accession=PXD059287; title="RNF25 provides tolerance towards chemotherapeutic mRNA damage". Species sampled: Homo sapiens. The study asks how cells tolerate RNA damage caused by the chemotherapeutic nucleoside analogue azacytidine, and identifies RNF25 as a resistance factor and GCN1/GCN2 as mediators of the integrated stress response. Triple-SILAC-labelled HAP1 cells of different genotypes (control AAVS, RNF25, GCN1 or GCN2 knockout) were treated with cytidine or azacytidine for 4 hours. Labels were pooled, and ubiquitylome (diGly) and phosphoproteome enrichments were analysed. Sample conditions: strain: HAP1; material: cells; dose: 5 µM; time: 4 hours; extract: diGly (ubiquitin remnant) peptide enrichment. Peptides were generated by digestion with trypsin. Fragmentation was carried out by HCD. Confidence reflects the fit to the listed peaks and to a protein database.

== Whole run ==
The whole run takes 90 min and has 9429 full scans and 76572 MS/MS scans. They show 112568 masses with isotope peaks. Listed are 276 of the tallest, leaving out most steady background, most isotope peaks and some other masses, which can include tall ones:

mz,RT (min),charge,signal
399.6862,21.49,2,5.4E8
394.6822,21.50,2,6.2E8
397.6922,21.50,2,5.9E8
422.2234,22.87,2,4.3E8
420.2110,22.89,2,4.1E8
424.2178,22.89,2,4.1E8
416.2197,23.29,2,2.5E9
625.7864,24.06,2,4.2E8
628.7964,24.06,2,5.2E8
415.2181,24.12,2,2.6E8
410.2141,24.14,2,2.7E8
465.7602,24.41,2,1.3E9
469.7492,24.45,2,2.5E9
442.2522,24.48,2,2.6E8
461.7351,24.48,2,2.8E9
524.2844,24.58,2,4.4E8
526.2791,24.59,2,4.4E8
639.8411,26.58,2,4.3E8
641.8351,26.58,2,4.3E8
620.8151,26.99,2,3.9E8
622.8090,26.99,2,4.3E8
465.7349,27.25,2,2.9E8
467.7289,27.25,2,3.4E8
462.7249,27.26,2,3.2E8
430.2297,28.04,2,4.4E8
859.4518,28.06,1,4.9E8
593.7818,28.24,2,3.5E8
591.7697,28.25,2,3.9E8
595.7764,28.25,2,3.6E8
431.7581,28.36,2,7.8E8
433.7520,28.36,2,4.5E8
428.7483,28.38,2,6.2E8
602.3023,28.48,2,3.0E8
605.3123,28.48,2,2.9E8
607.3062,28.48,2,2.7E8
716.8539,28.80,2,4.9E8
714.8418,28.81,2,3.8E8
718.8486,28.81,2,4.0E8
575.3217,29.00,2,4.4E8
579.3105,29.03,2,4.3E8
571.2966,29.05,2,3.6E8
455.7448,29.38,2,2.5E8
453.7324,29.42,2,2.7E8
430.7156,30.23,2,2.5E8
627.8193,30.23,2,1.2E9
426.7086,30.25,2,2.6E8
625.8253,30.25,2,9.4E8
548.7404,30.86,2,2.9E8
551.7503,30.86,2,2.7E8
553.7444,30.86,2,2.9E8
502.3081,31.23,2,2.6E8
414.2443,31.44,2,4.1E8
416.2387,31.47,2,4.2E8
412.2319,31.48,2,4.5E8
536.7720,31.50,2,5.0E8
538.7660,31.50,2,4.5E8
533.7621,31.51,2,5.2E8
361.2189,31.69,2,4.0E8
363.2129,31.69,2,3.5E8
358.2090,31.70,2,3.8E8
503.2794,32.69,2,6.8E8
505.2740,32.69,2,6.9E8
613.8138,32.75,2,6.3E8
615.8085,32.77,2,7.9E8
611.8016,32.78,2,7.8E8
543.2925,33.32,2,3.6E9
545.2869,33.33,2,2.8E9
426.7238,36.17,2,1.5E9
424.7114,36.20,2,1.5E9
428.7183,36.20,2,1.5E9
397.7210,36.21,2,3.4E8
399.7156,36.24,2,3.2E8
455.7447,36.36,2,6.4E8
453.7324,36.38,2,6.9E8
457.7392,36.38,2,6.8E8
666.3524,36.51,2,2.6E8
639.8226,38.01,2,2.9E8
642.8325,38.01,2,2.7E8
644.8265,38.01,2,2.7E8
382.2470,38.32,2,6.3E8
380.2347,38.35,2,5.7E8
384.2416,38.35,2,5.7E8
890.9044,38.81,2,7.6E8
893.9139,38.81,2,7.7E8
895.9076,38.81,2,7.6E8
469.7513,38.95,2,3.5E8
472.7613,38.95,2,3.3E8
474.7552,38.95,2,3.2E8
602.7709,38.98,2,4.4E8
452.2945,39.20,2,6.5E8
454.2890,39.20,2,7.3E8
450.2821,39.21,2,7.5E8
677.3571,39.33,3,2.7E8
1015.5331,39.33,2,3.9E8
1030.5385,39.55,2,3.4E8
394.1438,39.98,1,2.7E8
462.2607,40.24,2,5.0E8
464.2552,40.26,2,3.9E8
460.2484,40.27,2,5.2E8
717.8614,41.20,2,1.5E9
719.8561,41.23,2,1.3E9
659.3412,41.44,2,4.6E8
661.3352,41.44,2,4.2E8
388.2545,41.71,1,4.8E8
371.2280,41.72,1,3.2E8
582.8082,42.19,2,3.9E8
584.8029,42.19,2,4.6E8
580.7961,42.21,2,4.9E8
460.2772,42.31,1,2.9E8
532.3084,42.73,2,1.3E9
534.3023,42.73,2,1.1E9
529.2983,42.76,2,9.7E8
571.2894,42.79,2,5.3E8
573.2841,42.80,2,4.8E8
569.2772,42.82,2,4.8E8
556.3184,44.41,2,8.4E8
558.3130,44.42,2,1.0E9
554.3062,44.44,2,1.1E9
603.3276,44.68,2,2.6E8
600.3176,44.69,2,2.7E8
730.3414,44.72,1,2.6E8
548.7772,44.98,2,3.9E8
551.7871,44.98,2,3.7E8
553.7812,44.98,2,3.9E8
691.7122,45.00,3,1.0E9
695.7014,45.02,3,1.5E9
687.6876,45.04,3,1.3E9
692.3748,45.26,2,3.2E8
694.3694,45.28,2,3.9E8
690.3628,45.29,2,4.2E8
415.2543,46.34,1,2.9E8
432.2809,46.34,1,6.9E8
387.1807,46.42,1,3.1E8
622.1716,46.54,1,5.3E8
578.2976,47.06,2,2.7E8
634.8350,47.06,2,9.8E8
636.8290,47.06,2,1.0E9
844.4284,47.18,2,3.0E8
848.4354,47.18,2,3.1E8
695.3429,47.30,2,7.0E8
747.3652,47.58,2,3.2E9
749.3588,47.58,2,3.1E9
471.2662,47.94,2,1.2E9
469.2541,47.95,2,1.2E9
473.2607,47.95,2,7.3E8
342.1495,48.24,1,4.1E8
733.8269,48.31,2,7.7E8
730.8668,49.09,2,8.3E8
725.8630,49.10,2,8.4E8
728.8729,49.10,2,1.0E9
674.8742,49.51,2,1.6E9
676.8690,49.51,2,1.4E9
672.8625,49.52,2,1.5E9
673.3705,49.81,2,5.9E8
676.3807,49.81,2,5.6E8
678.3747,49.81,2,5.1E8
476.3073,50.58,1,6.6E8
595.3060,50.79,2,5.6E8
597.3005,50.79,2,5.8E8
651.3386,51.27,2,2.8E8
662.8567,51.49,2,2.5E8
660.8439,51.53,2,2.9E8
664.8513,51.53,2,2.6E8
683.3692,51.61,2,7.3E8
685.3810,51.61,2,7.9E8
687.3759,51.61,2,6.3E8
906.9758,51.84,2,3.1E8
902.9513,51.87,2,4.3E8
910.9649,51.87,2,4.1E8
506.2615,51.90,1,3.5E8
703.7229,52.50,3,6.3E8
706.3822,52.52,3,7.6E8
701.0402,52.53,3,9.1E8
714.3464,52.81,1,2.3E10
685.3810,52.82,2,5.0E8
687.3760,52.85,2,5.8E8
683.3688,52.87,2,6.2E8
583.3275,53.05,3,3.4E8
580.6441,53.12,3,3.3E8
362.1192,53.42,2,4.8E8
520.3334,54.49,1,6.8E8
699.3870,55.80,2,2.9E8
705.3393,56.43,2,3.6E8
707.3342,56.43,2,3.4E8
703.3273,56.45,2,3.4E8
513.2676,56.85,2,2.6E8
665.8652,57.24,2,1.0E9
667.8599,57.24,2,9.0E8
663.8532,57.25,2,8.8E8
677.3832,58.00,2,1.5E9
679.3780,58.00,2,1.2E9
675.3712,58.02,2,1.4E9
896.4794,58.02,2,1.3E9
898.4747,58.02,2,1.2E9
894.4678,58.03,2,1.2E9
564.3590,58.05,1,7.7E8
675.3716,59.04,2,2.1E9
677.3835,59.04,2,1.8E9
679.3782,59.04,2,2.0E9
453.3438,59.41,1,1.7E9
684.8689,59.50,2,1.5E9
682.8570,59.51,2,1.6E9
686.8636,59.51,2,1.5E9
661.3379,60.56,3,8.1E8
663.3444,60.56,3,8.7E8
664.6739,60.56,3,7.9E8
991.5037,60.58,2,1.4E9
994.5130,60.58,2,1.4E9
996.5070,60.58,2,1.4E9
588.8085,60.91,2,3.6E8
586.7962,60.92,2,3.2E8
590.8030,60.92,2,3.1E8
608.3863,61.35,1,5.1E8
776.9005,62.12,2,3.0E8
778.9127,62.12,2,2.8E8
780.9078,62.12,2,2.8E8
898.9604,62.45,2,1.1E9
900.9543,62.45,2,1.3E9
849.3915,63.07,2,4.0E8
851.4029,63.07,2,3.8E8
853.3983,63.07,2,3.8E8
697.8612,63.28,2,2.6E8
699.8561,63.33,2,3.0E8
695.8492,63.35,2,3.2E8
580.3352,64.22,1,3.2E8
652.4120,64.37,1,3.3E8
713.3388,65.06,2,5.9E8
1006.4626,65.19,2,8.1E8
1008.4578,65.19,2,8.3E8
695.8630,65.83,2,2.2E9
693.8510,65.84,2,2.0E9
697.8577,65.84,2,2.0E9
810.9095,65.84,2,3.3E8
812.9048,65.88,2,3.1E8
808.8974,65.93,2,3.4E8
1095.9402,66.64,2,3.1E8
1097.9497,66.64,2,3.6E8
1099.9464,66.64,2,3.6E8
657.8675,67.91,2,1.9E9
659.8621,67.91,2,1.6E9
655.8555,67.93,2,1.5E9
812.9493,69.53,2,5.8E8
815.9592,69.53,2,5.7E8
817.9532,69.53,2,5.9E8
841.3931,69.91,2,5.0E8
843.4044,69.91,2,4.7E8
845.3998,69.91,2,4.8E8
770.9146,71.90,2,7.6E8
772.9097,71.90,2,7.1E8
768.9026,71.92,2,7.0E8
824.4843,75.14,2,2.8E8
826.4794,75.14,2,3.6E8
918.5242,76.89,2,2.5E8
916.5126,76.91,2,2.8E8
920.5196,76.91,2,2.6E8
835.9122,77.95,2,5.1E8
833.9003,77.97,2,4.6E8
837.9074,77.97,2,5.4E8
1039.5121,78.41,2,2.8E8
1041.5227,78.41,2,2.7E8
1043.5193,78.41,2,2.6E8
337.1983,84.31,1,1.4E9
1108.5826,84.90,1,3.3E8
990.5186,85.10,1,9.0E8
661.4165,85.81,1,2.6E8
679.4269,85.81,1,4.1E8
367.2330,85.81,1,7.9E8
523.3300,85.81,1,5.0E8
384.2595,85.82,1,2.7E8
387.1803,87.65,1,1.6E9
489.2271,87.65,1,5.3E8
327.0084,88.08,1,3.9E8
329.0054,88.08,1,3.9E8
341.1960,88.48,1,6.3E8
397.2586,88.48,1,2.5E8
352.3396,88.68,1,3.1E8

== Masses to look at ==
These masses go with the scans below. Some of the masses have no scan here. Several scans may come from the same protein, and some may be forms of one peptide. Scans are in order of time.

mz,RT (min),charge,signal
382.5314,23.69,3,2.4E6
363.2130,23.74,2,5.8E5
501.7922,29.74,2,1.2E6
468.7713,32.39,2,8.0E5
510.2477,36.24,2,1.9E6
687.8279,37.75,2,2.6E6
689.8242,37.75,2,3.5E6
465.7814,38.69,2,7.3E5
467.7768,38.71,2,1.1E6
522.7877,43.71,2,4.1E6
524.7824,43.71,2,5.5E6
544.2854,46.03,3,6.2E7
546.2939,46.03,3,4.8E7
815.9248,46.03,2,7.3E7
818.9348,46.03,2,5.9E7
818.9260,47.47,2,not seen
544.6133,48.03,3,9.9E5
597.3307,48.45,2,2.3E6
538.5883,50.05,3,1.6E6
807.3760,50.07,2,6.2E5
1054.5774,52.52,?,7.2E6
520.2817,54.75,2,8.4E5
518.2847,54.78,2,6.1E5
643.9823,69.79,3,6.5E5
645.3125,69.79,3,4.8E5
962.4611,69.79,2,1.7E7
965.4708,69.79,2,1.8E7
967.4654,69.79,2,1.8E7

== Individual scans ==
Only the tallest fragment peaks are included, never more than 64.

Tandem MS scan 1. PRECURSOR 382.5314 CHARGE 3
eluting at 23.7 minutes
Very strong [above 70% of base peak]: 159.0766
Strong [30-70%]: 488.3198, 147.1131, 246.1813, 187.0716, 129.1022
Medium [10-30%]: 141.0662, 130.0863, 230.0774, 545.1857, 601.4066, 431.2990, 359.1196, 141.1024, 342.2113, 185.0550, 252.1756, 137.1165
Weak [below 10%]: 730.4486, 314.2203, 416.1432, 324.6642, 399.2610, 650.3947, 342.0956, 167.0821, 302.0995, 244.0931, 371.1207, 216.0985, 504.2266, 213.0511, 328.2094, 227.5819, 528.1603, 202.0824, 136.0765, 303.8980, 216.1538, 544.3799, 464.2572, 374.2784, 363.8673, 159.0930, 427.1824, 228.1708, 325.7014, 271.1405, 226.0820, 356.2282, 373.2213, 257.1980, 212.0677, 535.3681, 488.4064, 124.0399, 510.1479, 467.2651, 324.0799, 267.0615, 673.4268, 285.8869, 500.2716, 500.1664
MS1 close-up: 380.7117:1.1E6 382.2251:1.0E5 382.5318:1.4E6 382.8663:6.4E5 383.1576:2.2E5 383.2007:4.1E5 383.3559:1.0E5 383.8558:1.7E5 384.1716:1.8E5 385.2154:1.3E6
Explained peaks: 129.1022 is y1-H2O; 130.0863 is y1-NH3; 147.1131 is y1; 159.0766 is a2; 187.0716 is b2; 202.0824 is internal-DN-CO; 216.0985 is internal-NE-CO; 226.0820 is internal-NE-H2O; 228.1708 is y2-H2O; 230.0774 is internal-DN; 244.0931 is internal-NE; 246.1813 is y2; 302.0995 is b3; 356.2282 is internal-LK[+114.0429]; 359.1196 is internal-DNE; 416.1432 is b4; 488.3198 is y3; 528.1603 is b5-NH3; 545.1857 is b5; 601.4066 is y4; 730.4486 is y5
Best match: DADNELK[+114.0429]VK
Est. probability: 99%
Source protein: Metal transporter CNNM4 (CNNM4, Q6P4Q7)

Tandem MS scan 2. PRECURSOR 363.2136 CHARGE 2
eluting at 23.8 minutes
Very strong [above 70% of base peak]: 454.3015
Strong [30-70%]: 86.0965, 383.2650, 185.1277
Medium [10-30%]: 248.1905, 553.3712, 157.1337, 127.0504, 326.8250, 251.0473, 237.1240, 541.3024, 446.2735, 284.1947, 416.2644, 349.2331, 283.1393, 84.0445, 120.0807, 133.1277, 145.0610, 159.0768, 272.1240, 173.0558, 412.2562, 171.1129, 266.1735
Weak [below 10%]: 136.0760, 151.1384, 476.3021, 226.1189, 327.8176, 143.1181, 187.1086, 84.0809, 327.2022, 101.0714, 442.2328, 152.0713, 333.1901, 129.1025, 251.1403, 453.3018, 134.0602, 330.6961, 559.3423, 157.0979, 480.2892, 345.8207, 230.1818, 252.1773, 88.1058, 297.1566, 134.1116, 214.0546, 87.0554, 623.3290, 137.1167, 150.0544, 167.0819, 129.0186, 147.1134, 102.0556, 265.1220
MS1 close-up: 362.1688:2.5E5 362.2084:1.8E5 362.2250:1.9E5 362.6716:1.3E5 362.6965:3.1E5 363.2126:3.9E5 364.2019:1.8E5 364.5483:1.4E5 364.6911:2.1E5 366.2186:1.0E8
Explained peaks: 145.0610 is a2; 173.0558 is b2; 185.1277 is y1; 272.1240 is b3; 284.1947 is y2; 383.2650 is y3; 442.2328 is b5; 454.3015 is y4; 541.3024 is b6; 553.3712 is y5
Best match: GDVAVVR[+10.0083]
Est. probability: 95%
Source protein: Trifunctional enzyme subunit alpha, mitochondrial (HADHA, P40939)

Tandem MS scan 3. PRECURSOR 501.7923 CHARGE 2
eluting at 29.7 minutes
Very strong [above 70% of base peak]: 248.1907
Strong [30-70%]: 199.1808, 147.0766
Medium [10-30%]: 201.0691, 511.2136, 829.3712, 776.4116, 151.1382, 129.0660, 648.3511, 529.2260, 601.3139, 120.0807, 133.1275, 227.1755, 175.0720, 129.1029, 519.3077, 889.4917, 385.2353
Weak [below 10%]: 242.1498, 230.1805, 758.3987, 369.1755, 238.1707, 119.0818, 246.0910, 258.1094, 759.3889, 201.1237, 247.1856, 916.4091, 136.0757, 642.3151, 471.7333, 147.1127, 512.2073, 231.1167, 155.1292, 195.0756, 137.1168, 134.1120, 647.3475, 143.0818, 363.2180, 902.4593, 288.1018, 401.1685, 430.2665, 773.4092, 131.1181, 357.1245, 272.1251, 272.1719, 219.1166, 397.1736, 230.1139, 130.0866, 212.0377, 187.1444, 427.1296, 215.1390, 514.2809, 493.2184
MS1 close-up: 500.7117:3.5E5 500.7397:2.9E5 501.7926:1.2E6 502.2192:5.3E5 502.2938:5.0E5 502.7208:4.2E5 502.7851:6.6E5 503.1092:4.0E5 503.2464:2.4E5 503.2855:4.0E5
Explained peaks: 133.1275 is y1-H2O; 134.1120 is y1-NH3; 151.1382 is y1; 199.1808 is a2; 227.1755 is b2; 230.1805 is y2-H2O; 248.1907 is y2; 272.1251 is internal-GVD; 363.2180 is y3; 369.1755 is internal-GVDP; 401.1685 is internal-EGVD; 519.3077 is y5; 648.3511 is y6; 758.3987 is y7-H2O; 759.3889 is y7-NH3; 776.4116 is y7; 889.4917 is y8
Best match: ILQEGVDPK[+4.0251]
Est. probability: 99%
Source protein: Trifunctional enzyme subunit alpha, mitochondrial (HADHA, P40939)

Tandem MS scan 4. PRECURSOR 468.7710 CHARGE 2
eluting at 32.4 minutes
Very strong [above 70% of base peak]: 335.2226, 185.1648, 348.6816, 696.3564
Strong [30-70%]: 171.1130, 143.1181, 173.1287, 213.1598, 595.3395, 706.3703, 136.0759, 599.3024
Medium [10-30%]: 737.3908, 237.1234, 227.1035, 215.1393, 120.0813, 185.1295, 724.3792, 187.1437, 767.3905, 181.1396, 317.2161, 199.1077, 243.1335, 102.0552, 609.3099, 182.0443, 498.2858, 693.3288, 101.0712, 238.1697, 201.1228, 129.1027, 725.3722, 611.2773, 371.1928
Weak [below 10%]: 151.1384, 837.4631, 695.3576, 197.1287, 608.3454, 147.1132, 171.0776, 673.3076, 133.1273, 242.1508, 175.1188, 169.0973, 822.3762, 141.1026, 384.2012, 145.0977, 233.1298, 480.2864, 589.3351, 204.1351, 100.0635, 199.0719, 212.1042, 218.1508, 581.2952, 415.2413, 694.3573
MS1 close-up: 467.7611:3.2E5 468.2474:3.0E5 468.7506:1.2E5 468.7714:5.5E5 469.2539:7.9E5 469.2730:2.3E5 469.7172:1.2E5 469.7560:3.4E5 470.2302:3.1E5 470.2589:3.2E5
Explained peaks: 102.0552 is imm. E; 133.1273 is y1-H2O; 136.0759 is imm. Y; 151.1384 is y1; 185.1648 is a2; 213.1598 is b2; 238.1697 is y2; 335.2226 is y3; 498.2858 is y4; 595.3395 is y5; 706.3703 is y6-H2O; 724.3792 is y6; 837.4631 is y7
Best match: VLEPYPSK[+4.0251]
Est. probability: 99%
Source protein: Leucine--tRNA ligase, cytoplasmic (LARS1, Q9P2J5)

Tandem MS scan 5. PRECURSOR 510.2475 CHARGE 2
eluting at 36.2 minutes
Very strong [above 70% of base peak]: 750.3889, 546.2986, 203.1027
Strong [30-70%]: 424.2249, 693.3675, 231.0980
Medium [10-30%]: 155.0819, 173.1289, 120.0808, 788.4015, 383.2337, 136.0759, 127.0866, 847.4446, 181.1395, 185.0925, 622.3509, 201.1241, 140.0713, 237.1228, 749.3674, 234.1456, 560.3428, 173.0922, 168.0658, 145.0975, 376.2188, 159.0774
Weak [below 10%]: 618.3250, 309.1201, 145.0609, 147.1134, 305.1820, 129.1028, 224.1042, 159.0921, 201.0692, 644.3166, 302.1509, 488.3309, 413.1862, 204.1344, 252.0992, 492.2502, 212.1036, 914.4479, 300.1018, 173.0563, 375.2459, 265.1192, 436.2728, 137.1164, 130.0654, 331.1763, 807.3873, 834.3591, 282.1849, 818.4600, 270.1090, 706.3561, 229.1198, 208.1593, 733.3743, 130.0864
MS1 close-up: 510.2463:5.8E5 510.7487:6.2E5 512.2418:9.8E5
Explained peaks: 120.0808 is imm. F; 127.0866 is internal-GP-CO; 136.0759 is imm. Y; 145.0609 is a2; 155.0819 is internal-GP; 173.0563 is b2; 181.1395 is y1; 185.0925 is internal-TT-H2O; 203.1027 is internal-TT; 212.1036 is internal-GPG; 237.1228 is internal-YT-CO; 252.0992 is b3-H2O; 265.1192 is internal-YT; 270.1090 is b3; 282.1849 is y2; 302.1509 is internal-PGF; 309.1201 is b4-H2O; 383.2337 is y3; 424.2249 is y7++; 546.2986 is y4; 693.3675 is y5; 750.3889 is y6; 847.4446 is y7
Best match: DGPGFYTTR[+6.0201]
Est. probability: 99%
Source protein: Trifunctional enzyme subunit alpha, mitochondrial (HADHA, P40939)

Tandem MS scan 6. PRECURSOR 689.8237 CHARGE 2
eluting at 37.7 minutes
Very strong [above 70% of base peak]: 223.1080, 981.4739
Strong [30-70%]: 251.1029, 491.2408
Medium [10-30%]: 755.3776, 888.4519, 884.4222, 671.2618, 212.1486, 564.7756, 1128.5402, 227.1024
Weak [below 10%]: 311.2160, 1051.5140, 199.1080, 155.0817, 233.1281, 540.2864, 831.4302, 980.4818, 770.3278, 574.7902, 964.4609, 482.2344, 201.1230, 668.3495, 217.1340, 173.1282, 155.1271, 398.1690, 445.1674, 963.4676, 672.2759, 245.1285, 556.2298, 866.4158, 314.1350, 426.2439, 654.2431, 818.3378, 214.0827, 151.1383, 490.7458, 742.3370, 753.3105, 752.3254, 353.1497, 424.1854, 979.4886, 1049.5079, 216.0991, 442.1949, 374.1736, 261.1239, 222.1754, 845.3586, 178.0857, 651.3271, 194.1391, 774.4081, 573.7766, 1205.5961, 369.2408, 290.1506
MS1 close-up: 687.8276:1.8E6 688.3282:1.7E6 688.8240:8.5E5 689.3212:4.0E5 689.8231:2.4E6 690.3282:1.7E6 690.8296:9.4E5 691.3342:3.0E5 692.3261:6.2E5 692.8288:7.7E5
Explained peaks: 155.1271 is y1; 194.1391 is y2-H2O; 199.1080 is internal-PE-CO; 212.1486 is y2; 216.0991 is internal-SQ; 217.1340 is internal-FP-CO; 223.1080 is a2; 227.1024 is internal-PE; 245.1285 is internal-FP; 251.1029 is b2; 311.2160 is y3; 314.1350 is internal-PES; 374.1736 is internal-FPE; 398.1690 is b3; 426.2439 is y4; 442.1949 is internal-PESQ; 445.1674 is internal-SQND; 482.2344 is y9-H2O++; 491.2408 is y9++; 540.2864 is y5; 564.7756 is y10++; 668.3495 is y6; 671.2618 is internal-PESQND; 755.3776 is y7; 866.4158 is y8-H2O; 884.4222 is y8; 963.4676 is y9-H2O; 981.4739 is y9; 1128.5402 is y10
Best match: SYFPESQNDVGK[+8.0142]
Est. probability: 99%
Source protein: Ankyrin-3 (ANK3, Q12955)

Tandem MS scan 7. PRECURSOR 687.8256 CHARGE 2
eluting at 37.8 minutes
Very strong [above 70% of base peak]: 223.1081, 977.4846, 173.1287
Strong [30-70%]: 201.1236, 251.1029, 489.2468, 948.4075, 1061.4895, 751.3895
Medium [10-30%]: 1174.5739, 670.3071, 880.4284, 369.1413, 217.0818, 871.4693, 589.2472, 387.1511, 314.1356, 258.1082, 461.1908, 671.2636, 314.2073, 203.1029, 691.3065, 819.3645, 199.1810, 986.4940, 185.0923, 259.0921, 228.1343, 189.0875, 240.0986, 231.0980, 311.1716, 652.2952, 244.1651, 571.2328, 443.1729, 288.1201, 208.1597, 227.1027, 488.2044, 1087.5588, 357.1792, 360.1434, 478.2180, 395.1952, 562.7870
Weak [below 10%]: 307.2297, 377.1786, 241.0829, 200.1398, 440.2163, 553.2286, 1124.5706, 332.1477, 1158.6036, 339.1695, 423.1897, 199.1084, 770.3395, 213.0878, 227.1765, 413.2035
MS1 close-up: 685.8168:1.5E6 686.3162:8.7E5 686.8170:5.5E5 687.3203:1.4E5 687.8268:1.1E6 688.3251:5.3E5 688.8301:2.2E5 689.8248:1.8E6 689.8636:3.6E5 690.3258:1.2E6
Against scan 6, this peptide measures about 4.00 Da lighter. The peaks in common include that scan's b2. Moved by the same mass, divided by the ion's charge: scan 6's y7 to 751.3895, y8 to 880.4284, y9 to 977.4846, y9++ to 489.2468.
Explained peaks: 208.1597 is y2; 223.1081 is a2; 251.1029 is b2; 307.2297 is y3; 314.1356 is internal-PES; 489.2468 is y9++; 671.2636 is internal-PESQND; 751.3895 is y7; 880.4284 is y8; 977.4846 is y9
Best match: SYFPESQNDVGK[+4.0251]
Est. probability: 99%
Source protein: Ankyrin-3 (ANK3, Q12955)

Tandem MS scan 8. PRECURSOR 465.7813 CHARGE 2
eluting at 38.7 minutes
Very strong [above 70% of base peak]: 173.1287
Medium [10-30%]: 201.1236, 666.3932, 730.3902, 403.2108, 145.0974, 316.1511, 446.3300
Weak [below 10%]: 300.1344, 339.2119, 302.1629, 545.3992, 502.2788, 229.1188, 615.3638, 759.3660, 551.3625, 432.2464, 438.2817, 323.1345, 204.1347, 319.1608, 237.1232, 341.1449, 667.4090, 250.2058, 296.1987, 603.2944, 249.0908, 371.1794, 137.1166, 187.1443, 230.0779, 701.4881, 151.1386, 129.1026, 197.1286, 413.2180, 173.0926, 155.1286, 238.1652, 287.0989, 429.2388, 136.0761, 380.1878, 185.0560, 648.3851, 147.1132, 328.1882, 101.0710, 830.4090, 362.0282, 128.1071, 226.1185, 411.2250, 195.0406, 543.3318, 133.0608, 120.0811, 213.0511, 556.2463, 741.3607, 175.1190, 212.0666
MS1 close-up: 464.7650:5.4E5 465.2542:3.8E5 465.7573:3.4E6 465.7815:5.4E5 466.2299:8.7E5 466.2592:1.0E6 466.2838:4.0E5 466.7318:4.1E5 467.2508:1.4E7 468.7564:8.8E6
Explained peaks: 151.1386 is y1; 212.0666 is b2-H2O; 213.0511 is b2-NH3; 230.0779 is b2; 250.2058 is y2; 287.0989 is b3; 446.3300 is y4; 545.3992 is y5; 701.4881 is y7
Best match: DNGVVPVVK[+4.0251]
Est. probability: 80%
Source protein: Leucine--tRNA ligase, cytoplasmic (LARS1, Q9P2J5), if the peptide is right

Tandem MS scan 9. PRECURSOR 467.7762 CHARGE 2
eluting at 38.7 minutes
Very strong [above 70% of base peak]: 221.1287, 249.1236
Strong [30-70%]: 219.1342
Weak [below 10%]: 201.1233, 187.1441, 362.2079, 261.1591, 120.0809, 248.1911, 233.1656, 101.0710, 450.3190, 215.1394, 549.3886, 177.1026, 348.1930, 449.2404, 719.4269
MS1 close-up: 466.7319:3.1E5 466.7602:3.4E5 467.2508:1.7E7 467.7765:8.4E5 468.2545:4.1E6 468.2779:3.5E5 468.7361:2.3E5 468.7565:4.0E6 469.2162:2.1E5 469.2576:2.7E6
Explained peaks: 450.3190 is y4; 549.3886 is y5
Best match: DNGVVPVVK[+8.0142]
Est. probability: 60%
Source protein: Leucine--tRNA ligase, cytoplasmic (LARS1, Q9P2J5), if the peptide is right

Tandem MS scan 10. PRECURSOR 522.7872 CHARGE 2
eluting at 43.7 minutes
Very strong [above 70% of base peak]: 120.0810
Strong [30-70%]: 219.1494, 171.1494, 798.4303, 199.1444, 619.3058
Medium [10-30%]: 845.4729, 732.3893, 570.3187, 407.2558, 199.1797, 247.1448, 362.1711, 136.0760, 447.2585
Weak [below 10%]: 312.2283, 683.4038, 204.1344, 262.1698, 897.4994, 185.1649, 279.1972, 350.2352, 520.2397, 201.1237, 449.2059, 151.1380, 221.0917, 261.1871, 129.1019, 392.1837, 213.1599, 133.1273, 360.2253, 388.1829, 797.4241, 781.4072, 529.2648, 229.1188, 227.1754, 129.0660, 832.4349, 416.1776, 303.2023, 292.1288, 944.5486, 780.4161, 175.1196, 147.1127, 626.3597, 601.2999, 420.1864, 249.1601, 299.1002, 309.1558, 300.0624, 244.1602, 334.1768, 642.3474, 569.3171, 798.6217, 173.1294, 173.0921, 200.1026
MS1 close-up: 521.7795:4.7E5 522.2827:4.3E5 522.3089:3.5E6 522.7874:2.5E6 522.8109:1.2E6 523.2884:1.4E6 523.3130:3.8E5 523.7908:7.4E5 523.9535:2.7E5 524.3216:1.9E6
Explained peaks: 120.0810 is imm. F; 129.0660 is internal-GA; 133.1273 is y1-H2O; 136.0760 is imm. Y; 151.1380 is y1; 200.1026 is internal-AQ; 201.1237 is internal-DL-CO; 204.1344 is y4++; 219.1494 is a2; 221.0917 is internal-YG; 229.1188 is internal-DL; 247.1448 is b2; 261.1871 is y2-H2O; 262.1698 is y2-NH3; 279.1972 is y2; 292.1288 is internal-YGA; 334.1768 is a3; 350.2352 is y3; 362.1711 is b3; 392.1837 is internal-DLY; 407.2558 is y4; 420.1864 is internal-YGAQ; 449.2059 is internal-DLYG; 570.3187 is y5; 683.4038 is y6; 780.4161 is y7-H2O; 781.4072 is y7-NH3; 798.4303 is y7; 897.4994 is y8
Best match: FVDLYGAQK[+4.0251]
Est. probability: 99%
Source protein: Trifunctional enzyme subunit alpha, mitochondrial (HADHA, P40939)

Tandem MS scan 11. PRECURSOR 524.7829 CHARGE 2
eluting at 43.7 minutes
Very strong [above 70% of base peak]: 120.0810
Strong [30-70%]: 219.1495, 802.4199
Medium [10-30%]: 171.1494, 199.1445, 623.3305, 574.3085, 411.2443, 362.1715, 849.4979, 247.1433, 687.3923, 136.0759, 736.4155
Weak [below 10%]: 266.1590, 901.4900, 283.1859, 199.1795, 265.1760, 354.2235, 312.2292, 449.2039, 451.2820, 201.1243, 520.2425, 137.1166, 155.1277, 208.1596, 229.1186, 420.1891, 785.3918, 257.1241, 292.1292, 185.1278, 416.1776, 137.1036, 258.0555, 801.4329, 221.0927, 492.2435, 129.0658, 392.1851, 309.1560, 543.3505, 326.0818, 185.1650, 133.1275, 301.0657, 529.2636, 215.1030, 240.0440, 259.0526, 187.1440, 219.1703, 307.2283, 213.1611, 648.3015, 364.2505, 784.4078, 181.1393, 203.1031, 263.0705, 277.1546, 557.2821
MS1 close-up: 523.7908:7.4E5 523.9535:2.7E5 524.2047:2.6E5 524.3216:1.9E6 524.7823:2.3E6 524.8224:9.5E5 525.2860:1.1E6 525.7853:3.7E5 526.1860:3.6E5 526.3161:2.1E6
Against scan 10, the neutral mass is about 3.99 Da heavier. The peaks in common include scan 10's b2 and b3. Moved by the same mass: scan 10's y1 to 155.1277, y2 to 283.1859, y3 to 354.2235, y4 to 411.2443, y5 to 574.3085.
Explained peaks: 120.0810 is imm. F; 129.0658 is internal-GA; 136.0759 is imm. Y; 137.1166 is y1-H2O; 155.1277 is y1; 201.1243 is internal-DL-CO; 215.1030 is internal-VD; 219.1495 is a2; 221.0927 is internal-YG; 229.1186 is internal-DL; 247.1433 is b2; 257.1241 is internal-GAQ; 265.1760 is y2-H2O; 266.1590 is y2-NH3; 277.1546 is internal-LY; 283.1859 is y2; 292.1292 is internal-YGA; 354.2235 is y3; 362.1715 is b3; 392.1851 is internal-DLY; 411.2443 is y4; 420.1891 is internal-YGAQ; 449.2039 is internal-DLYG; 557.2821 is y5-NH3; 574.3085 is y5; 687.3923 is y6; 784.4078 is y7-H2O; 785.3918 is y7-NH3; 802.4199 is y7; 901.4900 is y8
Best match: FVDLYGAQK[+8.0142]
Est. probability: 99%
Source protein: Trifunctional enzyme subunit alpha, mitochondrial (HADHA, P40939)

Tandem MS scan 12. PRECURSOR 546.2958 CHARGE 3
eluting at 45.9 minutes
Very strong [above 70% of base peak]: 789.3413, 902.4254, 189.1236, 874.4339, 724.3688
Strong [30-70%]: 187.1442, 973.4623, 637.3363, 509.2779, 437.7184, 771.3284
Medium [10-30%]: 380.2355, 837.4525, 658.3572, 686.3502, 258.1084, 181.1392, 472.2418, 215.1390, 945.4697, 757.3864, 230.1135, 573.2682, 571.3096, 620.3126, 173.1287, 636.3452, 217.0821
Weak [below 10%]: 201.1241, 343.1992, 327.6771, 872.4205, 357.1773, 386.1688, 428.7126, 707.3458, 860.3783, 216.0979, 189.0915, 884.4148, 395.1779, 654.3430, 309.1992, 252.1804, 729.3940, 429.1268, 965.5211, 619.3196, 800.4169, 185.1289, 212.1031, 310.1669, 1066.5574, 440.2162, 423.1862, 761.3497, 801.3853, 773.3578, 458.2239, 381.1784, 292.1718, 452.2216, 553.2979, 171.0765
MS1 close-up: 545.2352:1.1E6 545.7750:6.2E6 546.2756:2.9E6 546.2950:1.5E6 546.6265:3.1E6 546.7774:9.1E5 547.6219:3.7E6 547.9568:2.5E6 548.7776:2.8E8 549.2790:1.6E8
Explained peaks: 181.1392 is y1; 187.1442 is a2; 215.1390 is b2; 292.1718 is y2-NH3; 309.1992 is y2; 310.1669 is y5-H2O++; 343.1992 is b3; 357.1773 is internal-QEV; 380.2355 is y3; 458.2239 is internal-QEVT; 472.2418 is b4; 509.2779 is y4; 553.2979 is b5-H2O; 571.3096 is b5; 620.3126 is y5-NH3; 637.3363 is y5; 654.3430 is b6-H2O; 707.3458 is y6-NH3; 724.3688 is y6; 800.4169 is b7; 837.4525 is y7; 965.5211 is y8; 1066.5574 is y9
Best match: TLQEVTQLSQEAQR[+6.0201]
Est. probability: 99%
Source protein: Trifunctional enzyme subunit alpha, mitochondrial (HADHA, P40939)

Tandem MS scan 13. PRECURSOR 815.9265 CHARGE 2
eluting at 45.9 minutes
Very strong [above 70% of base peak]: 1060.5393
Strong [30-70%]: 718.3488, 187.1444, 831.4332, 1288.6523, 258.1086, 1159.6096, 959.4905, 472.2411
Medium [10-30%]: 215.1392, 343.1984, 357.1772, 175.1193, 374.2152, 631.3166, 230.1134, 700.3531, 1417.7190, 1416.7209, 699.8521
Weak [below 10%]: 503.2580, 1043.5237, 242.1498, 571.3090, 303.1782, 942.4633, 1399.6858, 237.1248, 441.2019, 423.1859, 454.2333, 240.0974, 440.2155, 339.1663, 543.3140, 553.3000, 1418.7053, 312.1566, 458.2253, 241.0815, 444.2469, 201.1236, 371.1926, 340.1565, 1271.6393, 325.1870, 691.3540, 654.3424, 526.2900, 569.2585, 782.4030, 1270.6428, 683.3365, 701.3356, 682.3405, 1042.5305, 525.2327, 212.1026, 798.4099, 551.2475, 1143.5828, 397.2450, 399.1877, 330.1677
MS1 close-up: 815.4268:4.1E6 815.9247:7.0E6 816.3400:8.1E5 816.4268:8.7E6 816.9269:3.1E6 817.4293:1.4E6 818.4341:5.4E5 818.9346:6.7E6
Compared with scan 12, the neutral mass is about 6.03 Da lighter. The peaks in common include that scan's b2, b3, b4 and b5. Shifted by that mass: that scan's y2 to 303.1782, y3 to 374.2152, y4 to 503.2580, y5 to 631.3166, y6 to 718.3488.
Explained peaks: 175.1193 is y1; 187.1444 is a2; 201.1236 is internal-VT; 212.1026 is internal-TQ-H2O; 215.1392 is b2; 230.1134 is internal-TQ; 240.0974 is internal-QE-H2O; 242.1498 is internal-LQ; 258.1086 is internal-QE; 303.1782 is y2; 312.1566 is internal-EVT-H2O; 325.1870 is b3-H2O; 330.1677 is internal-EVT; 339.1663 is internal-QEV-H2O; 343.1984 is b3; 357.1772 is internal-QEV; 371.1926 is internal-LQE; 374.2152 is y3; 444.2469 is a4; 454.2333 is b4-H2O; 458.2253 is internal-QEVT; 472.2411 is b4; 503.2580 is y4; 543.3140 is a5; 553.3000 is b5-H2O; 571.3090 is b5; 631.3166 is y5; 654.3424 is b6-H2O; 699.8521 is y12-H2O++; 700.3531 is y12-H2O++ M+1; 718.3488 is y6; 782.4030 is b7-H2O; 831.4332 is y7; 942.4633 is y8-NH3; 959.4905 is y8; 1042.5305 is y9-H2O; 1060.5393 is y9; 1159.6096 is y10; 1270.6428 is y11-H2O; 1271.6393 is y11-H2O M+1; 1288.6523 is y11; 1399.6858 is y12-NH3; 1416.7209 is y12; 1417.7190 is y12 M+1
Best match: TLQEVTQLSQEAQR
Est. probability: 99%
Source protein: Trifunctional enzyme subunit alpha, mitochondrial (HADHA, P40939)

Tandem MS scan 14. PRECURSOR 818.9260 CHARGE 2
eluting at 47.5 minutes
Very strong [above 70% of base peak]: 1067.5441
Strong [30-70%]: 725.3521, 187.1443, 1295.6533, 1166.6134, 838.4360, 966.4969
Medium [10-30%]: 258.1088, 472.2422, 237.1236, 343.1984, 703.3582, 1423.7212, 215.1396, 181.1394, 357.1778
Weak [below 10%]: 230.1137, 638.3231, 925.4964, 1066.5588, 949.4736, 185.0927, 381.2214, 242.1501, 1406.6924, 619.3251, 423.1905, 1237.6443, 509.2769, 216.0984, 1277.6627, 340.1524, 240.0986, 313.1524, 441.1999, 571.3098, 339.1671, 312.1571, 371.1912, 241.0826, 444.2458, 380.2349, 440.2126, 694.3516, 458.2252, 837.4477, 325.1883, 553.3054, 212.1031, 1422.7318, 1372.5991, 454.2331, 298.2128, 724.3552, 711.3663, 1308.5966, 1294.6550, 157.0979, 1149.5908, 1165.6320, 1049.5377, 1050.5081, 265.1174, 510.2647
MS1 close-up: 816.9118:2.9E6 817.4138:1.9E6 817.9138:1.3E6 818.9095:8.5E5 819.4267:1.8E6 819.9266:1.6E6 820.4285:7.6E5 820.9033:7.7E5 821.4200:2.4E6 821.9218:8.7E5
The same neutral mass as scan 12, at another charge, but 2 min later. Recurring here: that scan's b3, b4, b5, y1, y3, y4, y7 and y9.
Explained peaks: 181.1394 is y1; 187.1443 is a2; 215.1396 is b2; 325.1883 is b3-H2O; 339.1671 is internal-QEV-H2O; 343.1984 is b3; 357.1778 is internal-QEV; 371.1912 is internal-LQE; 380.2349 is y3; 444.2458 is a4; 454.2331 is b4-H2O; 458.2252 is internal-QEVT; 472.2422 is b4; 509.2769 is y4; 571.3098 is b5; 619.3251 is y5-H2O; 703.3582 is y12-NH3++; 837.4477 is y7; 1049.5377 is y9-NH3; 1066.5588 is y9; 1165.6320 is y10; 1422.7318 is y12
Best match: TLQEVTQLSQEAQR[+6.0201]
Est. probability: 90%
Source protein: Trifunctional enzyme subunit alpha, mitochondrial (HADHA, P40939)

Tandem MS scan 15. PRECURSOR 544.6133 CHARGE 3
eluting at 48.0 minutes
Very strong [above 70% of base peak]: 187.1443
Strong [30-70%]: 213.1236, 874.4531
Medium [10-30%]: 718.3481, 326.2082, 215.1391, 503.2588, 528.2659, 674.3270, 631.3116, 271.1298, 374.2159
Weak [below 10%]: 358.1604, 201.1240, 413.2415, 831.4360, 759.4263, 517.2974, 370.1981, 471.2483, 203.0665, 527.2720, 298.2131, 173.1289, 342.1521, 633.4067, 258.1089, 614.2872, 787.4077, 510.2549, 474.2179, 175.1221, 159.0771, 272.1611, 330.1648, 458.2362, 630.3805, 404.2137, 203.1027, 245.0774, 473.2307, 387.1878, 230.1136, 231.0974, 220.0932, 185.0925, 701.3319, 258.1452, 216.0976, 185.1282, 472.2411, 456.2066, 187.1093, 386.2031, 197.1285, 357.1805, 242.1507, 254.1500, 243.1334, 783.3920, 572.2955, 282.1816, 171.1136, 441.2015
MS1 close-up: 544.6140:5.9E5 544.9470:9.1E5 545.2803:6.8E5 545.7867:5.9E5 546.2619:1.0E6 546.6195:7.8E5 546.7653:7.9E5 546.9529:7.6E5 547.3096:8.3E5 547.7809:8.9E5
Against scan 13, this peptide measures about 0.98 Da heavier. The peaks in common include scan 13's b2, y1, y3, y4, y5, y6 and y7. Moved by the same mass: scan 13's b4 to 473.2307, b5 to 572.2955.
Explained peaks: 175.1221 is y1; 187.1443 is a2; 197.1285 is b2-H2O; 215.1391 is b2; 330.1648 is internal-EVT; 358.1604 is internal-Q[+0.9840]EV; 374.2159 is y3; 456.2066 is b4-NH3; 471.2483 is y8-H2O++; 473.2307 is b4; 503.2588 is y4; 572.2955 is b5; 614.2872 is y5-NH3; 631.3116 is y5; 701.3319 is y6-NH3; 718.3481 is y6; 783.3920 is b7-H2O; 831.4360 is y7
Best match: TLQ[+0.9840]EVTQLSQEAQR
Est. probability: 85%
Next best: TLQEVTQ[+0.9840]LSQEAQR - 10%
Source protein: Trifunctional enzyme subunit alpha, mitochondrial (HADHA, P40939)

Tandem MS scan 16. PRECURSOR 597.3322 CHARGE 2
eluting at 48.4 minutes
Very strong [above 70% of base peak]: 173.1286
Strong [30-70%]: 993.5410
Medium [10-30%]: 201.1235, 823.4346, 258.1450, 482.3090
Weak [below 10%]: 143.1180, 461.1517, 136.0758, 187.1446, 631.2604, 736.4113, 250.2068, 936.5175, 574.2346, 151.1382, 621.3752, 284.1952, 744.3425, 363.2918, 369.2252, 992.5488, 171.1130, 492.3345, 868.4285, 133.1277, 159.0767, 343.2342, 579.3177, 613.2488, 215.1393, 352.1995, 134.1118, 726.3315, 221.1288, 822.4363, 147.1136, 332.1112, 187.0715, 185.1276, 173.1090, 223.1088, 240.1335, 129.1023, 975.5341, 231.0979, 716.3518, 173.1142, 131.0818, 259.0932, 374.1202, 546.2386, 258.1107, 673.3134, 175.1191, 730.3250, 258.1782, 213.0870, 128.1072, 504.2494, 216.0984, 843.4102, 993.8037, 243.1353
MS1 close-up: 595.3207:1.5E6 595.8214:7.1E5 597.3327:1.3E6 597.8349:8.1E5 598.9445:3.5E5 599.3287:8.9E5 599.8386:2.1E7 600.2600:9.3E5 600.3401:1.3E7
Explained peaks: 133.1277 is y1-H2O; 134.1118 is y1-NH3; 143.1180 is internal-LG-CO; 151.1382 is y1; 171.1130 is internal-LG; 173.1286 is a2; 201.1235 is b2; 215.1393 is internal-EI-CO; 231.0979 is internal-EE-CO; 240.1335 is b3-H2O; 243.1353 is internal-EI; 250.2068 is y2; 258.1450 is b3; 259.0932 is internal-EE; 284.1952 is internal-LGL; 332.1112 is internal-SDE; 363.2918 is y3; 374.1202 is internal-DEE; 461.1517 is internal-SDEE; 492.3345 is y4; 621.3752 is y5; 823.4346 is y7; 936.5175 is y8; 975.5341 is y9-H2O; 993.5410 is y9
Best match: SLGLSDEEIVK[+4.0251]
Est. probability: 99%
Source protein: Leucine--tRNA ligase, cytoplasmic (LARS1, Q9P2J5)

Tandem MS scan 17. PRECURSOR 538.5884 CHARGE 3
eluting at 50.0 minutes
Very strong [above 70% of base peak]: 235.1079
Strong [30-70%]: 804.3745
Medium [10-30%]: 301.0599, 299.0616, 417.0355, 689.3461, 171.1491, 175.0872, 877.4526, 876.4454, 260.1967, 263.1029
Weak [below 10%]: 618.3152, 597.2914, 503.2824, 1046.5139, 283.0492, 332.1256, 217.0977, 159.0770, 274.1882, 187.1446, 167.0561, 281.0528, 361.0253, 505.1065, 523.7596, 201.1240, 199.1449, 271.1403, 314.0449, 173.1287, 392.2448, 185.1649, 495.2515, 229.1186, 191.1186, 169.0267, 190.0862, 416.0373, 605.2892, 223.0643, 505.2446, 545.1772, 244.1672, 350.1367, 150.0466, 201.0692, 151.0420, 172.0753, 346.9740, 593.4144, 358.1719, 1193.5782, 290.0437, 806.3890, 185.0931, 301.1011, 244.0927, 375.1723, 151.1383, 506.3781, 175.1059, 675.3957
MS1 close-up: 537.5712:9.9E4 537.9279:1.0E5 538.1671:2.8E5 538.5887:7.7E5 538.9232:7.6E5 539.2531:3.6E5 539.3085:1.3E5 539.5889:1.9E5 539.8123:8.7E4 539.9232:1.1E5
Explained peaks: 159.0770 is internal-SA; 235.1079 is a2; 244.0927 is internal-NE; 260.1967 is y2; 263.1029 is b2; 332.1256 is b3-H2O; 350.1367 is b3; 358.1719 is internal-K[+114.0429]D; 503.2824 is y4; 505.2446 is internal-FK[+114.0429]D; 523.7596 is y8++; 597.2914 is y9++; 618.3152 is y5; 689.3461 is y6; 804.3745 is y7; 1046.5139 is y8; 1193.5782 is y9
Best match: DFSAFK[+114.0429]DADNELK
Est. probability: 99%
Source protein: Metal transporter CNNM4 (CNNM4, Q6P4Q7)

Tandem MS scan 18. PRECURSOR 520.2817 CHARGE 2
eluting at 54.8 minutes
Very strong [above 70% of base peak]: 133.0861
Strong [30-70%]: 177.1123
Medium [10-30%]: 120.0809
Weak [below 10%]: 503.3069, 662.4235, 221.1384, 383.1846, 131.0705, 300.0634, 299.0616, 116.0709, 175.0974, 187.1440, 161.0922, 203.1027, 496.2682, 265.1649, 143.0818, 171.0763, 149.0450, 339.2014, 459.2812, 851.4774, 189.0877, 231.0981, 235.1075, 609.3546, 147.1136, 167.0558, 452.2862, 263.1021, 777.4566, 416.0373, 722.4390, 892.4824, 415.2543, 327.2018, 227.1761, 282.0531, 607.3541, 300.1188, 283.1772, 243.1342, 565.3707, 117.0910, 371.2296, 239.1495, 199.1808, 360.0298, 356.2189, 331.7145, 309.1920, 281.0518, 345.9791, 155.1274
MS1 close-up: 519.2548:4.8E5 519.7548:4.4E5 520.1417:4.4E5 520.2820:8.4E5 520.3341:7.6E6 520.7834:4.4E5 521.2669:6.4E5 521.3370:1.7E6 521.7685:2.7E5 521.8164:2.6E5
Explained peaks: 120.0809 is imm. F; 235.1075 is a2; 263.1021 is b2; 331.7145 is y6++; 339.2014 is y3; 452.2862 is y4; 565.3707 is y5; 662.4235 is y6; 777.4566 is y7; 892.4824 is y8
Best match: FDDPLLGPR[+10.0083]
Est. probability: 80%
Source protein: Leucine--tRNA ligase, cytoplasmic (LARS1, Q9P2J5), if the peptide is right

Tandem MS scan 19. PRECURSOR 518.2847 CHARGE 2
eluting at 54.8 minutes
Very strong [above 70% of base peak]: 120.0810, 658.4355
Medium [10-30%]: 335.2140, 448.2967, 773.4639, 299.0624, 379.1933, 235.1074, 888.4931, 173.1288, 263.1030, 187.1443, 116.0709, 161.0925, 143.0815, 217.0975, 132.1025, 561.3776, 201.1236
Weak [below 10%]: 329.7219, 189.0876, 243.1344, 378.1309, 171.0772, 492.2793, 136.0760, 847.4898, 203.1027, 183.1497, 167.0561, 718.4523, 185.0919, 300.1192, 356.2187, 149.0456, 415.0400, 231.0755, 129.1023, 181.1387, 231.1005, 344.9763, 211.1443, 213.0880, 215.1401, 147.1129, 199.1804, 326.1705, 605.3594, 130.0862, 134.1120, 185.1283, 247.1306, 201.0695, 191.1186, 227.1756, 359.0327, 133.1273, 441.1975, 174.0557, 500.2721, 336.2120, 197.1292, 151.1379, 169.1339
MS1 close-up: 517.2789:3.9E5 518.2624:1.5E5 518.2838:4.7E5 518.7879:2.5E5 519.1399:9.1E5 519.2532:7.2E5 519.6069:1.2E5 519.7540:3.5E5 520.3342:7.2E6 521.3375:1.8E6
Explained peaks: 120.0810 is imm. F; 181.1387 is y1; 183.1497 is internal-PL-CO; 185.0919 is internal-DP-CO; 199.1804 is internal-LL-CO; 211.1443 is internal-PL; 213.0880 is internal-DP; 227.1756 is internal-LL; 235.1074 is a2; 263.1030 is b2; 326.1705 is internal-DPL; 329.7219 is y6++; 335.2140 is y3; 378.1309 is b3; 441.1975 is internal-DDPL; 448.2967 is y4; 561.3776 is y5; 658.4355 is y6; 773.4639 is y7; 888.4931 is y8
Best match: FDDPLLGPR[+6.0201]
Est. probability: 99%
Source protein: Leucine--tRNA ligase, cytoplasmic (LARS1, Q9P2J5)

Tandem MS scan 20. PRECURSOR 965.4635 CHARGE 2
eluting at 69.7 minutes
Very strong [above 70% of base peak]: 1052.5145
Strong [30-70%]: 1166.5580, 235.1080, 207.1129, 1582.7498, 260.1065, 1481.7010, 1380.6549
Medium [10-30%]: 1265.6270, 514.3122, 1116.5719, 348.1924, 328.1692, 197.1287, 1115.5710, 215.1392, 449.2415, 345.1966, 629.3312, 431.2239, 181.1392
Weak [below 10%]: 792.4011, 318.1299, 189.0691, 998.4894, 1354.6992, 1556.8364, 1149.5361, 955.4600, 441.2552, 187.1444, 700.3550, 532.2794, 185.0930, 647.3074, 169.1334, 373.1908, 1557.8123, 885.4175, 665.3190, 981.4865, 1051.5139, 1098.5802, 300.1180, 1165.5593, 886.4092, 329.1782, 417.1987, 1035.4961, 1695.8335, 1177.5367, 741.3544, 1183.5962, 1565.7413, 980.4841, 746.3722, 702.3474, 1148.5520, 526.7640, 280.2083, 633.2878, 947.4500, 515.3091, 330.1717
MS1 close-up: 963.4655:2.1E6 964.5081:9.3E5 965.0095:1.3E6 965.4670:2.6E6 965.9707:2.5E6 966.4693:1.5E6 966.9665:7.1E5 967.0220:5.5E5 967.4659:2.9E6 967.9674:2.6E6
Explained peaks: 181.1392 is y1; 187.1444 is internal-IT-CO; 197.1287 is internal-IT-H2O; 207.1129 is a2; 215.1392 is internal-IT; 235.1080 is b2; 280.2083 is y2; 300.1180 is internal-TTD-H2O; 318.1299 is internal-TTD; 348.1924 is b3; 417.1987 is internal-TTDV; 449.2415 is b4; 514.3122 is y4; 526.7640 is y8++; 532.2794 is b5-H2O; 629.3312 is y5; 647.3074 is b6-H2O; 665.3190 is b6; 741.3544 is y12++; 746.3722 is b7-H2O; 792.4011 is y6; 955.4600 is y7; 1035.4961 is y8-NH3; 1052.5145 is y8; 1148.5520 is y9-H2O; 1149.5361 is y9-NH3; 1166.5580 is y9; 1265.6270 is y10; 1380.6549 is y11; 1481.7010 is y12; 1582.7498 is y13; 1695.8335 is y14
Best match: SFITTDVNPYYDSFVR[+6.0201]
Est. probability: 90%
Source protein: Leucine--tRNA ligase, cytoplasmic (LARS1, Q9P2J5)

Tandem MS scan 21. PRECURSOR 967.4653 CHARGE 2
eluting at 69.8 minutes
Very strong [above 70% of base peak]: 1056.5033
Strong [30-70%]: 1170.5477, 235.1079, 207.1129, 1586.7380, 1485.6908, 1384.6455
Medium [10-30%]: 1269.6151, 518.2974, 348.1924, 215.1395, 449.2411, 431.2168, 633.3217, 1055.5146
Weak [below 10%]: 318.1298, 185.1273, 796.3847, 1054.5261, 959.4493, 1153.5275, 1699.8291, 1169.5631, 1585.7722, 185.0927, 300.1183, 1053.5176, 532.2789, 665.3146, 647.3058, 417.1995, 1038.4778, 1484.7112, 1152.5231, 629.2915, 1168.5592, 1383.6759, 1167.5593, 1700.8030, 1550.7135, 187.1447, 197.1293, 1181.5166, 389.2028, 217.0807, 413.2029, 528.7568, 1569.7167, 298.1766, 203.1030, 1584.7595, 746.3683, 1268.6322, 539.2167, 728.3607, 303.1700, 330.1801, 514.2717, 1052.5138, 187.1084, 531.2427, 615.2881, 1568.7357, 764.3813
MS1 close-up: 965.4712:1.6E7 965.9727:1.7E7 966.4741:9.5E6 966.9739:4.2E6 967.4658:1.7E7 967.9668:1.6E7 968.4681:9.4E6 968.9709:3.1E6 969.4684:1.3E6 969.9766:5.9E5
Compared with scan 20, this peptide measures about 4.00 Da heavier. Recurring here: scan 20's b2, b3, b4 and b6. Moved by the same mass, divided by the ion's charge: scan 20's y5 to 633.3217, y7 to 959.4493, y8 to 1056.5033, y8++ to 528.7568, y9 to 1170.5477.
Explained peaks: 185.0927 is internal-TT-H2O; 185.1273 is y1; 187.1447 is internal-IT-CO; 197.1293 is internal-IT-H2O; 203.1030 is internal-TT; 207.1129 is a2; 215.1395 is internal-IT; 217.0807 is internal-TD; 235.1079 is b2; 300.1183 is internal-TTD-H2O; 318.1298 is internal-TTD; 330.1801 is b3-H2O; 348.1924 is b3; 417.1995 is internal-TTDV; 431.2168 is internal-ITTD; 449.2411 is b4; 518.2974 is y4; 528.7568 is y8++; 532.2789 is b5-H2O; 539.2167 is internal-PYYD; 633.3217 is y5; 647.3058 is b6-H2O; 665.3146 is b6; 746.3683 is b7-H2O; 764.3813 is b7; 796.3847 is y6; 959.4493 is y7; 1056.5033 is y8; 1153.5275 is y9-NH3; 1170.5477 is y9; 1269.6151 is y10; 1384.6455 is y11; 1485.6908 is y12; 1568.7357 is y13-H2O; 1569.7167 is y13-NH3; 1586.7380 is y13; 1699.8291 is y14
Best match: SFITTDVNPYYDSFVR[+10.0083]
Est. probability: 99%
Source protein: Leucine--tRNA ligase, cytoplasmic (LARS1, Q9P2J5)

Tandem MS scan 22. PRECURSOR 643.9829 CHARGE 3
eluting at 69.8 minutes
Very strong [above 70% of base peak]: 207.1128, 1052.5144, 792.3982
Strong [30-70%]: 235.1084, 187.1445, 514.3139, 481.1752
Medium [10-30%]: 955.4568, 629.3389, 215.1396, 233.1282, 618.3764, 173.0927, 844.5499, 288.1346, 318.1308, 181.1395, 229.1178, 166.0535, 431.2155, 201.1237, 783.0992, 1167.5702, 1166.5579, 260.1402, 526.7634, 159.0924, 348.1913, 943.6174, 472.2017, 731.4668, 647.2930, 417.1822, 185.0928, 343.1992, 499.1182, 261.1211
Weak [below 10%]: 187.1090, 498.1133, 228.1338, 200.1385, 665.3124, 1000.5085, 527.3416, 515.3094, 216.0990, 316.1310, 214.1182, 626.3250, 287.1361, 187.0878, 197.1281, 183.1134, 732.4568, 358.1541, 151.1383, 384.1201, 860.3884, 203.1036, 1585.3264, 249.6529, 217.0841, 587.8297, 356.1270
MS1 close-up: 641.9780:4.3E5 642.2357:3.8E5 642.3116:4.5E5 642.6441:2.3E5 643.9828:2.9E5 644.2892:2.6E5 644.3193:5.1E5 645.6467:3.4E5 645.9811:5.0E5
Same neutral mass as scan 20, in a different charge state and at about the same time. The peaks in common include that scan's y1, y4, y5, y6, y7, y8, y8++ and y9.
Explained peaks: 181.1395 is y1; 185.0928 is internal-TT-H2O; 187.1445 is internal-IT-CO; 197.1281 is internal-IT-H2O; 203.1036 is internal-TT; 207.1128 is a2; 214.1182 is internal-VN; 215.1396 is internal-IT; 217.0841 is internal-TD; 233.1282 is internal-PY-CO; 235.1084 is b2; 261.1211 is internal-PY; 318.1308 is internal-TTD; 348.1913 is b3; 431.2155 is internal-ITTD; 514.3139 is y4; 526.7634 is y8++; 629.3389 is y5; 647.2930 is b6-H2O; 665.3124 is b6; 792.3982 is y6; 955.4568 is y7; 1052.5144 is y8; 1166.5579 is y9; 1167.5702 is y9 M+1
Best match: SFITTDVNPYYDSFVR[+6.0201]
Est. probability: 99%
Source protein: Leucine--tRNA ligase, cytoplasmic (LARS1, Q9P2J5)

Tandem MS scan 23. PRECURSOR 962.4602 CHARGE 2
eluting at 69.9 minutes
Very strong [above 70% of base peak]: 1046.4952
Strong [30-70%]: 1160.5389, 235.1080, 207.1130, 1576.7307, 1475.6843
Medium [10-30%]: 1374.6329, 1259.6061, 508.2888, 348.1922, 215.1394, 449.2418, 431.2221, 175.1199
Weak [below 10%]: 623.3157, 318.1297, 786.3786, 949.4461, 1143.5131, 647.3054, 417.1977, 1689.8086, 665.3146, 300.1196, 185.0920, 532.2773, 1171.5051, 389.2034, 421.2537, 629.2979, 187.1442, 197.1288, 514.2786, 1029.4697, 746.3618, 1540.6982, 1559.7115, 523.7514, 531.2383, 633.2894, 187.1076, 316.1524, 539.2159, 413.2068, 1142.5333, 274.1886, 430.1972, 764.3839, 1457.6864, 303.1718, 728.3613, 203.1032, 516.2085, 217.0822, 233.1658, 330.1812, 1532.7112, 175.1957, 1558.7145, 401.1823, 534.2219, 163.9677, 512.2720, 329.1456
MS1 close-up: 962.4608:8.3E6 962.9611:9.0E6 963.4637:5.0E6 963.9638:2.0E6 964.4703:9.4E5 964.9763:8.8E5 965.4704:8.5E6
Relative to scan 20, this peptide measures about 6.01 Da lighter. Shared peaks include that scan's b2, b3, b4 and b6. Moved by the same mass, divided by the ion's charge: scan 20's y5 to 623.3157, y6 to 786.3786, y7 to 949.4461, y8 to 1046.4952, y8++ to 523.7514.
Explained peaks: 175.1199 is y1; 185.0920 is internal-TT-H2O; 187.1442 is internal-IT-CO; 197.1288 is internal-IT-H2O; 203.1032 is internal-TT; 207.1130 is a2; 215.1394 is internal-IT; 217.0822 is internal-TD; 235.1080 is b2; 274.1886 is y2; 300.1196 is internal-TTD-H2O; 316.1524 is internal-TDV; 318.1297 is internal-TTD; 329.1456 is internal-DVN; 330.1812 is b3-H2O; 348.1922 is b3; 417.1977 is internal-TTDV; 421.2537 is y3; 430.1972 is internal-TDVN; 449.2418 is b4; 508.2888 is y4; 523.7514 is y8++; 532.2773 is b5-H2O; 539.2159 is internal-PYYD; 623.3157 is y5; 647.3054 is b6-H2O; 665.3146 is b6; 764.3839 is b7; 786.3786 is y6; 949.4461 is y7; 1029.4697 is y8-NH3; 1046.4952 is y8; 1142.5333 is y9-H2O; 1143.5131 is y9-NH3; 1160.5389 is y9; 1259.6061 is y10; 1374.6329 is y11; 1475.6843 is y12; 1558.7145 is y13-H2O; 1559.7115 is y13-NH3; 1576.7307 is y13; 1689.8086 is y14
Best match: SFITTDVNPYYDSFVR
Est. probability: 99%
Source protein: Leucine--tRNA ligase, cytoplasmic (LARS1, Q9P2J5)

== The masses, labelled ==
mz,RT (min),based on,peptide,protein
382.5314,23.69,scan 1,DADNELK[+114.0429]VK,CNNM4
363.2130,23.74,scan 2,GDVAVVR[+10.0083],HADHA
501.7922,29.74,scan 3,ILQEGVDPK[+4.0251],HADHA
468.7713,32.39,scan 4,VLEPYPSK[+4.0251],LARS1
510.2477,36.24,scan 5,DGPGFYTTR[+6.0201],HADHA
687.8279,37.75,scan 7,SYFPESQNDVGK[+4.0251],ANK3
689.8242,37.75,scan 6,SYFPESQNDVGK[+8.0142],ANK3
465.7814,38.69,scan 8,DNGVVPVVK[+4.0251] (uncertain),"LARS1, if the peptide is right"
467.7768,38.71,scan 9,DNGVVPVVK[+8.0142] (uncertain),"LARS1, if the peptide is right"
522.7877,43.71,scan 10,FVDLYGAQK[+4.0251],HADHA
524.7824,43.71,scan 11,FVDLYGAQK[+8.0142],HADHA
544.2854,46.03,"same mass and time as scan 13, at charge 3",TLQEVTQLSQEAQR,HADHA
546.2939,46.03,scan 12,TLQEVTQLSQEAQR[+6.0201],HADHA
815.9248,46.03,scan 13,TLQEVTQLSQEAQR,HADHA
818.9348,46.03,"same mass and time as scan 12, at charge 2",TLQEVTQLSQEAQR[+6.0201],HADHA
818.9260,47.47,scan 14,TLQEVTQLSQEAQR[+6.0201],HADHA
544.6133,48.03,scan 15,TLQ[+0.9840]EVTQLSQEAQR (site uncertain),HADHA
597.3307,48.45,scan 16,SLGLSDEEIVK[+4.0251],LARS1
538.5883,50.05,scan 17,DFSAFK[+114.0429]DADNELK,CNNM4
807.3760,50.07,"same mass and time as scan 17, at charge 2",DFSAFK[+114.0429]DADNELK,CNNM4
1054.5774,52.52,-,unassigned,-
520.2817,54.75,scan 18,FDDPLLGPR[+10.0083] (uncertain),"LARS1, if the peptide is right"
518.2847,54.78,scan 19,FDDPLLGPR[+6.0201],LARS1
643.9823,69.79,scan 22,SFITTDVNPYYDSFVR[+6.0201],LARS1
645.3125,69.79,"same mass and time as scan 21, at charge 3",SFITTDVNPYYDSFVR[+10.0083],LARS1
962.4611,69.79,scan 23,SFITTDVNPYYDSFVR,LARS1
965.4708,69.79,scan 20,SFITTDVNPYYDSFVR[+6.0201],LARS1
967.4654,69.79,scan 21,SFITTDVNPYYDSFVR[+10.0083],LARS1

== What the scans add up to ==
- Scans 1 and 17: 2 peptides of Metal transporter CNNM4 (CNNM4, Q6P4Q7). These scans cover residues 531-545 of its 775 residues.
- Scans 2, 3, 5, 10, 11, 12, 13, 14 and 15: 5 peptides of Trifunctional enzyme subunit alpha, mitochondrial (HADHA, P40939). These scans cover residues 47-53, 112-125, 541-549, 561-569 and 720-728 of its 763 residues.
- Scans 4, 16, 19, 20, 21, 22 and 23: 4 peptides of Leucine--tRNA ligase, cytoplasmic (LARS1, Q9P2J5). These scans cover residues 163-173, 204-219, 271-278 and 1118-1126 of its 1176 residues. Scans 8, 9 and 18 may belong here too.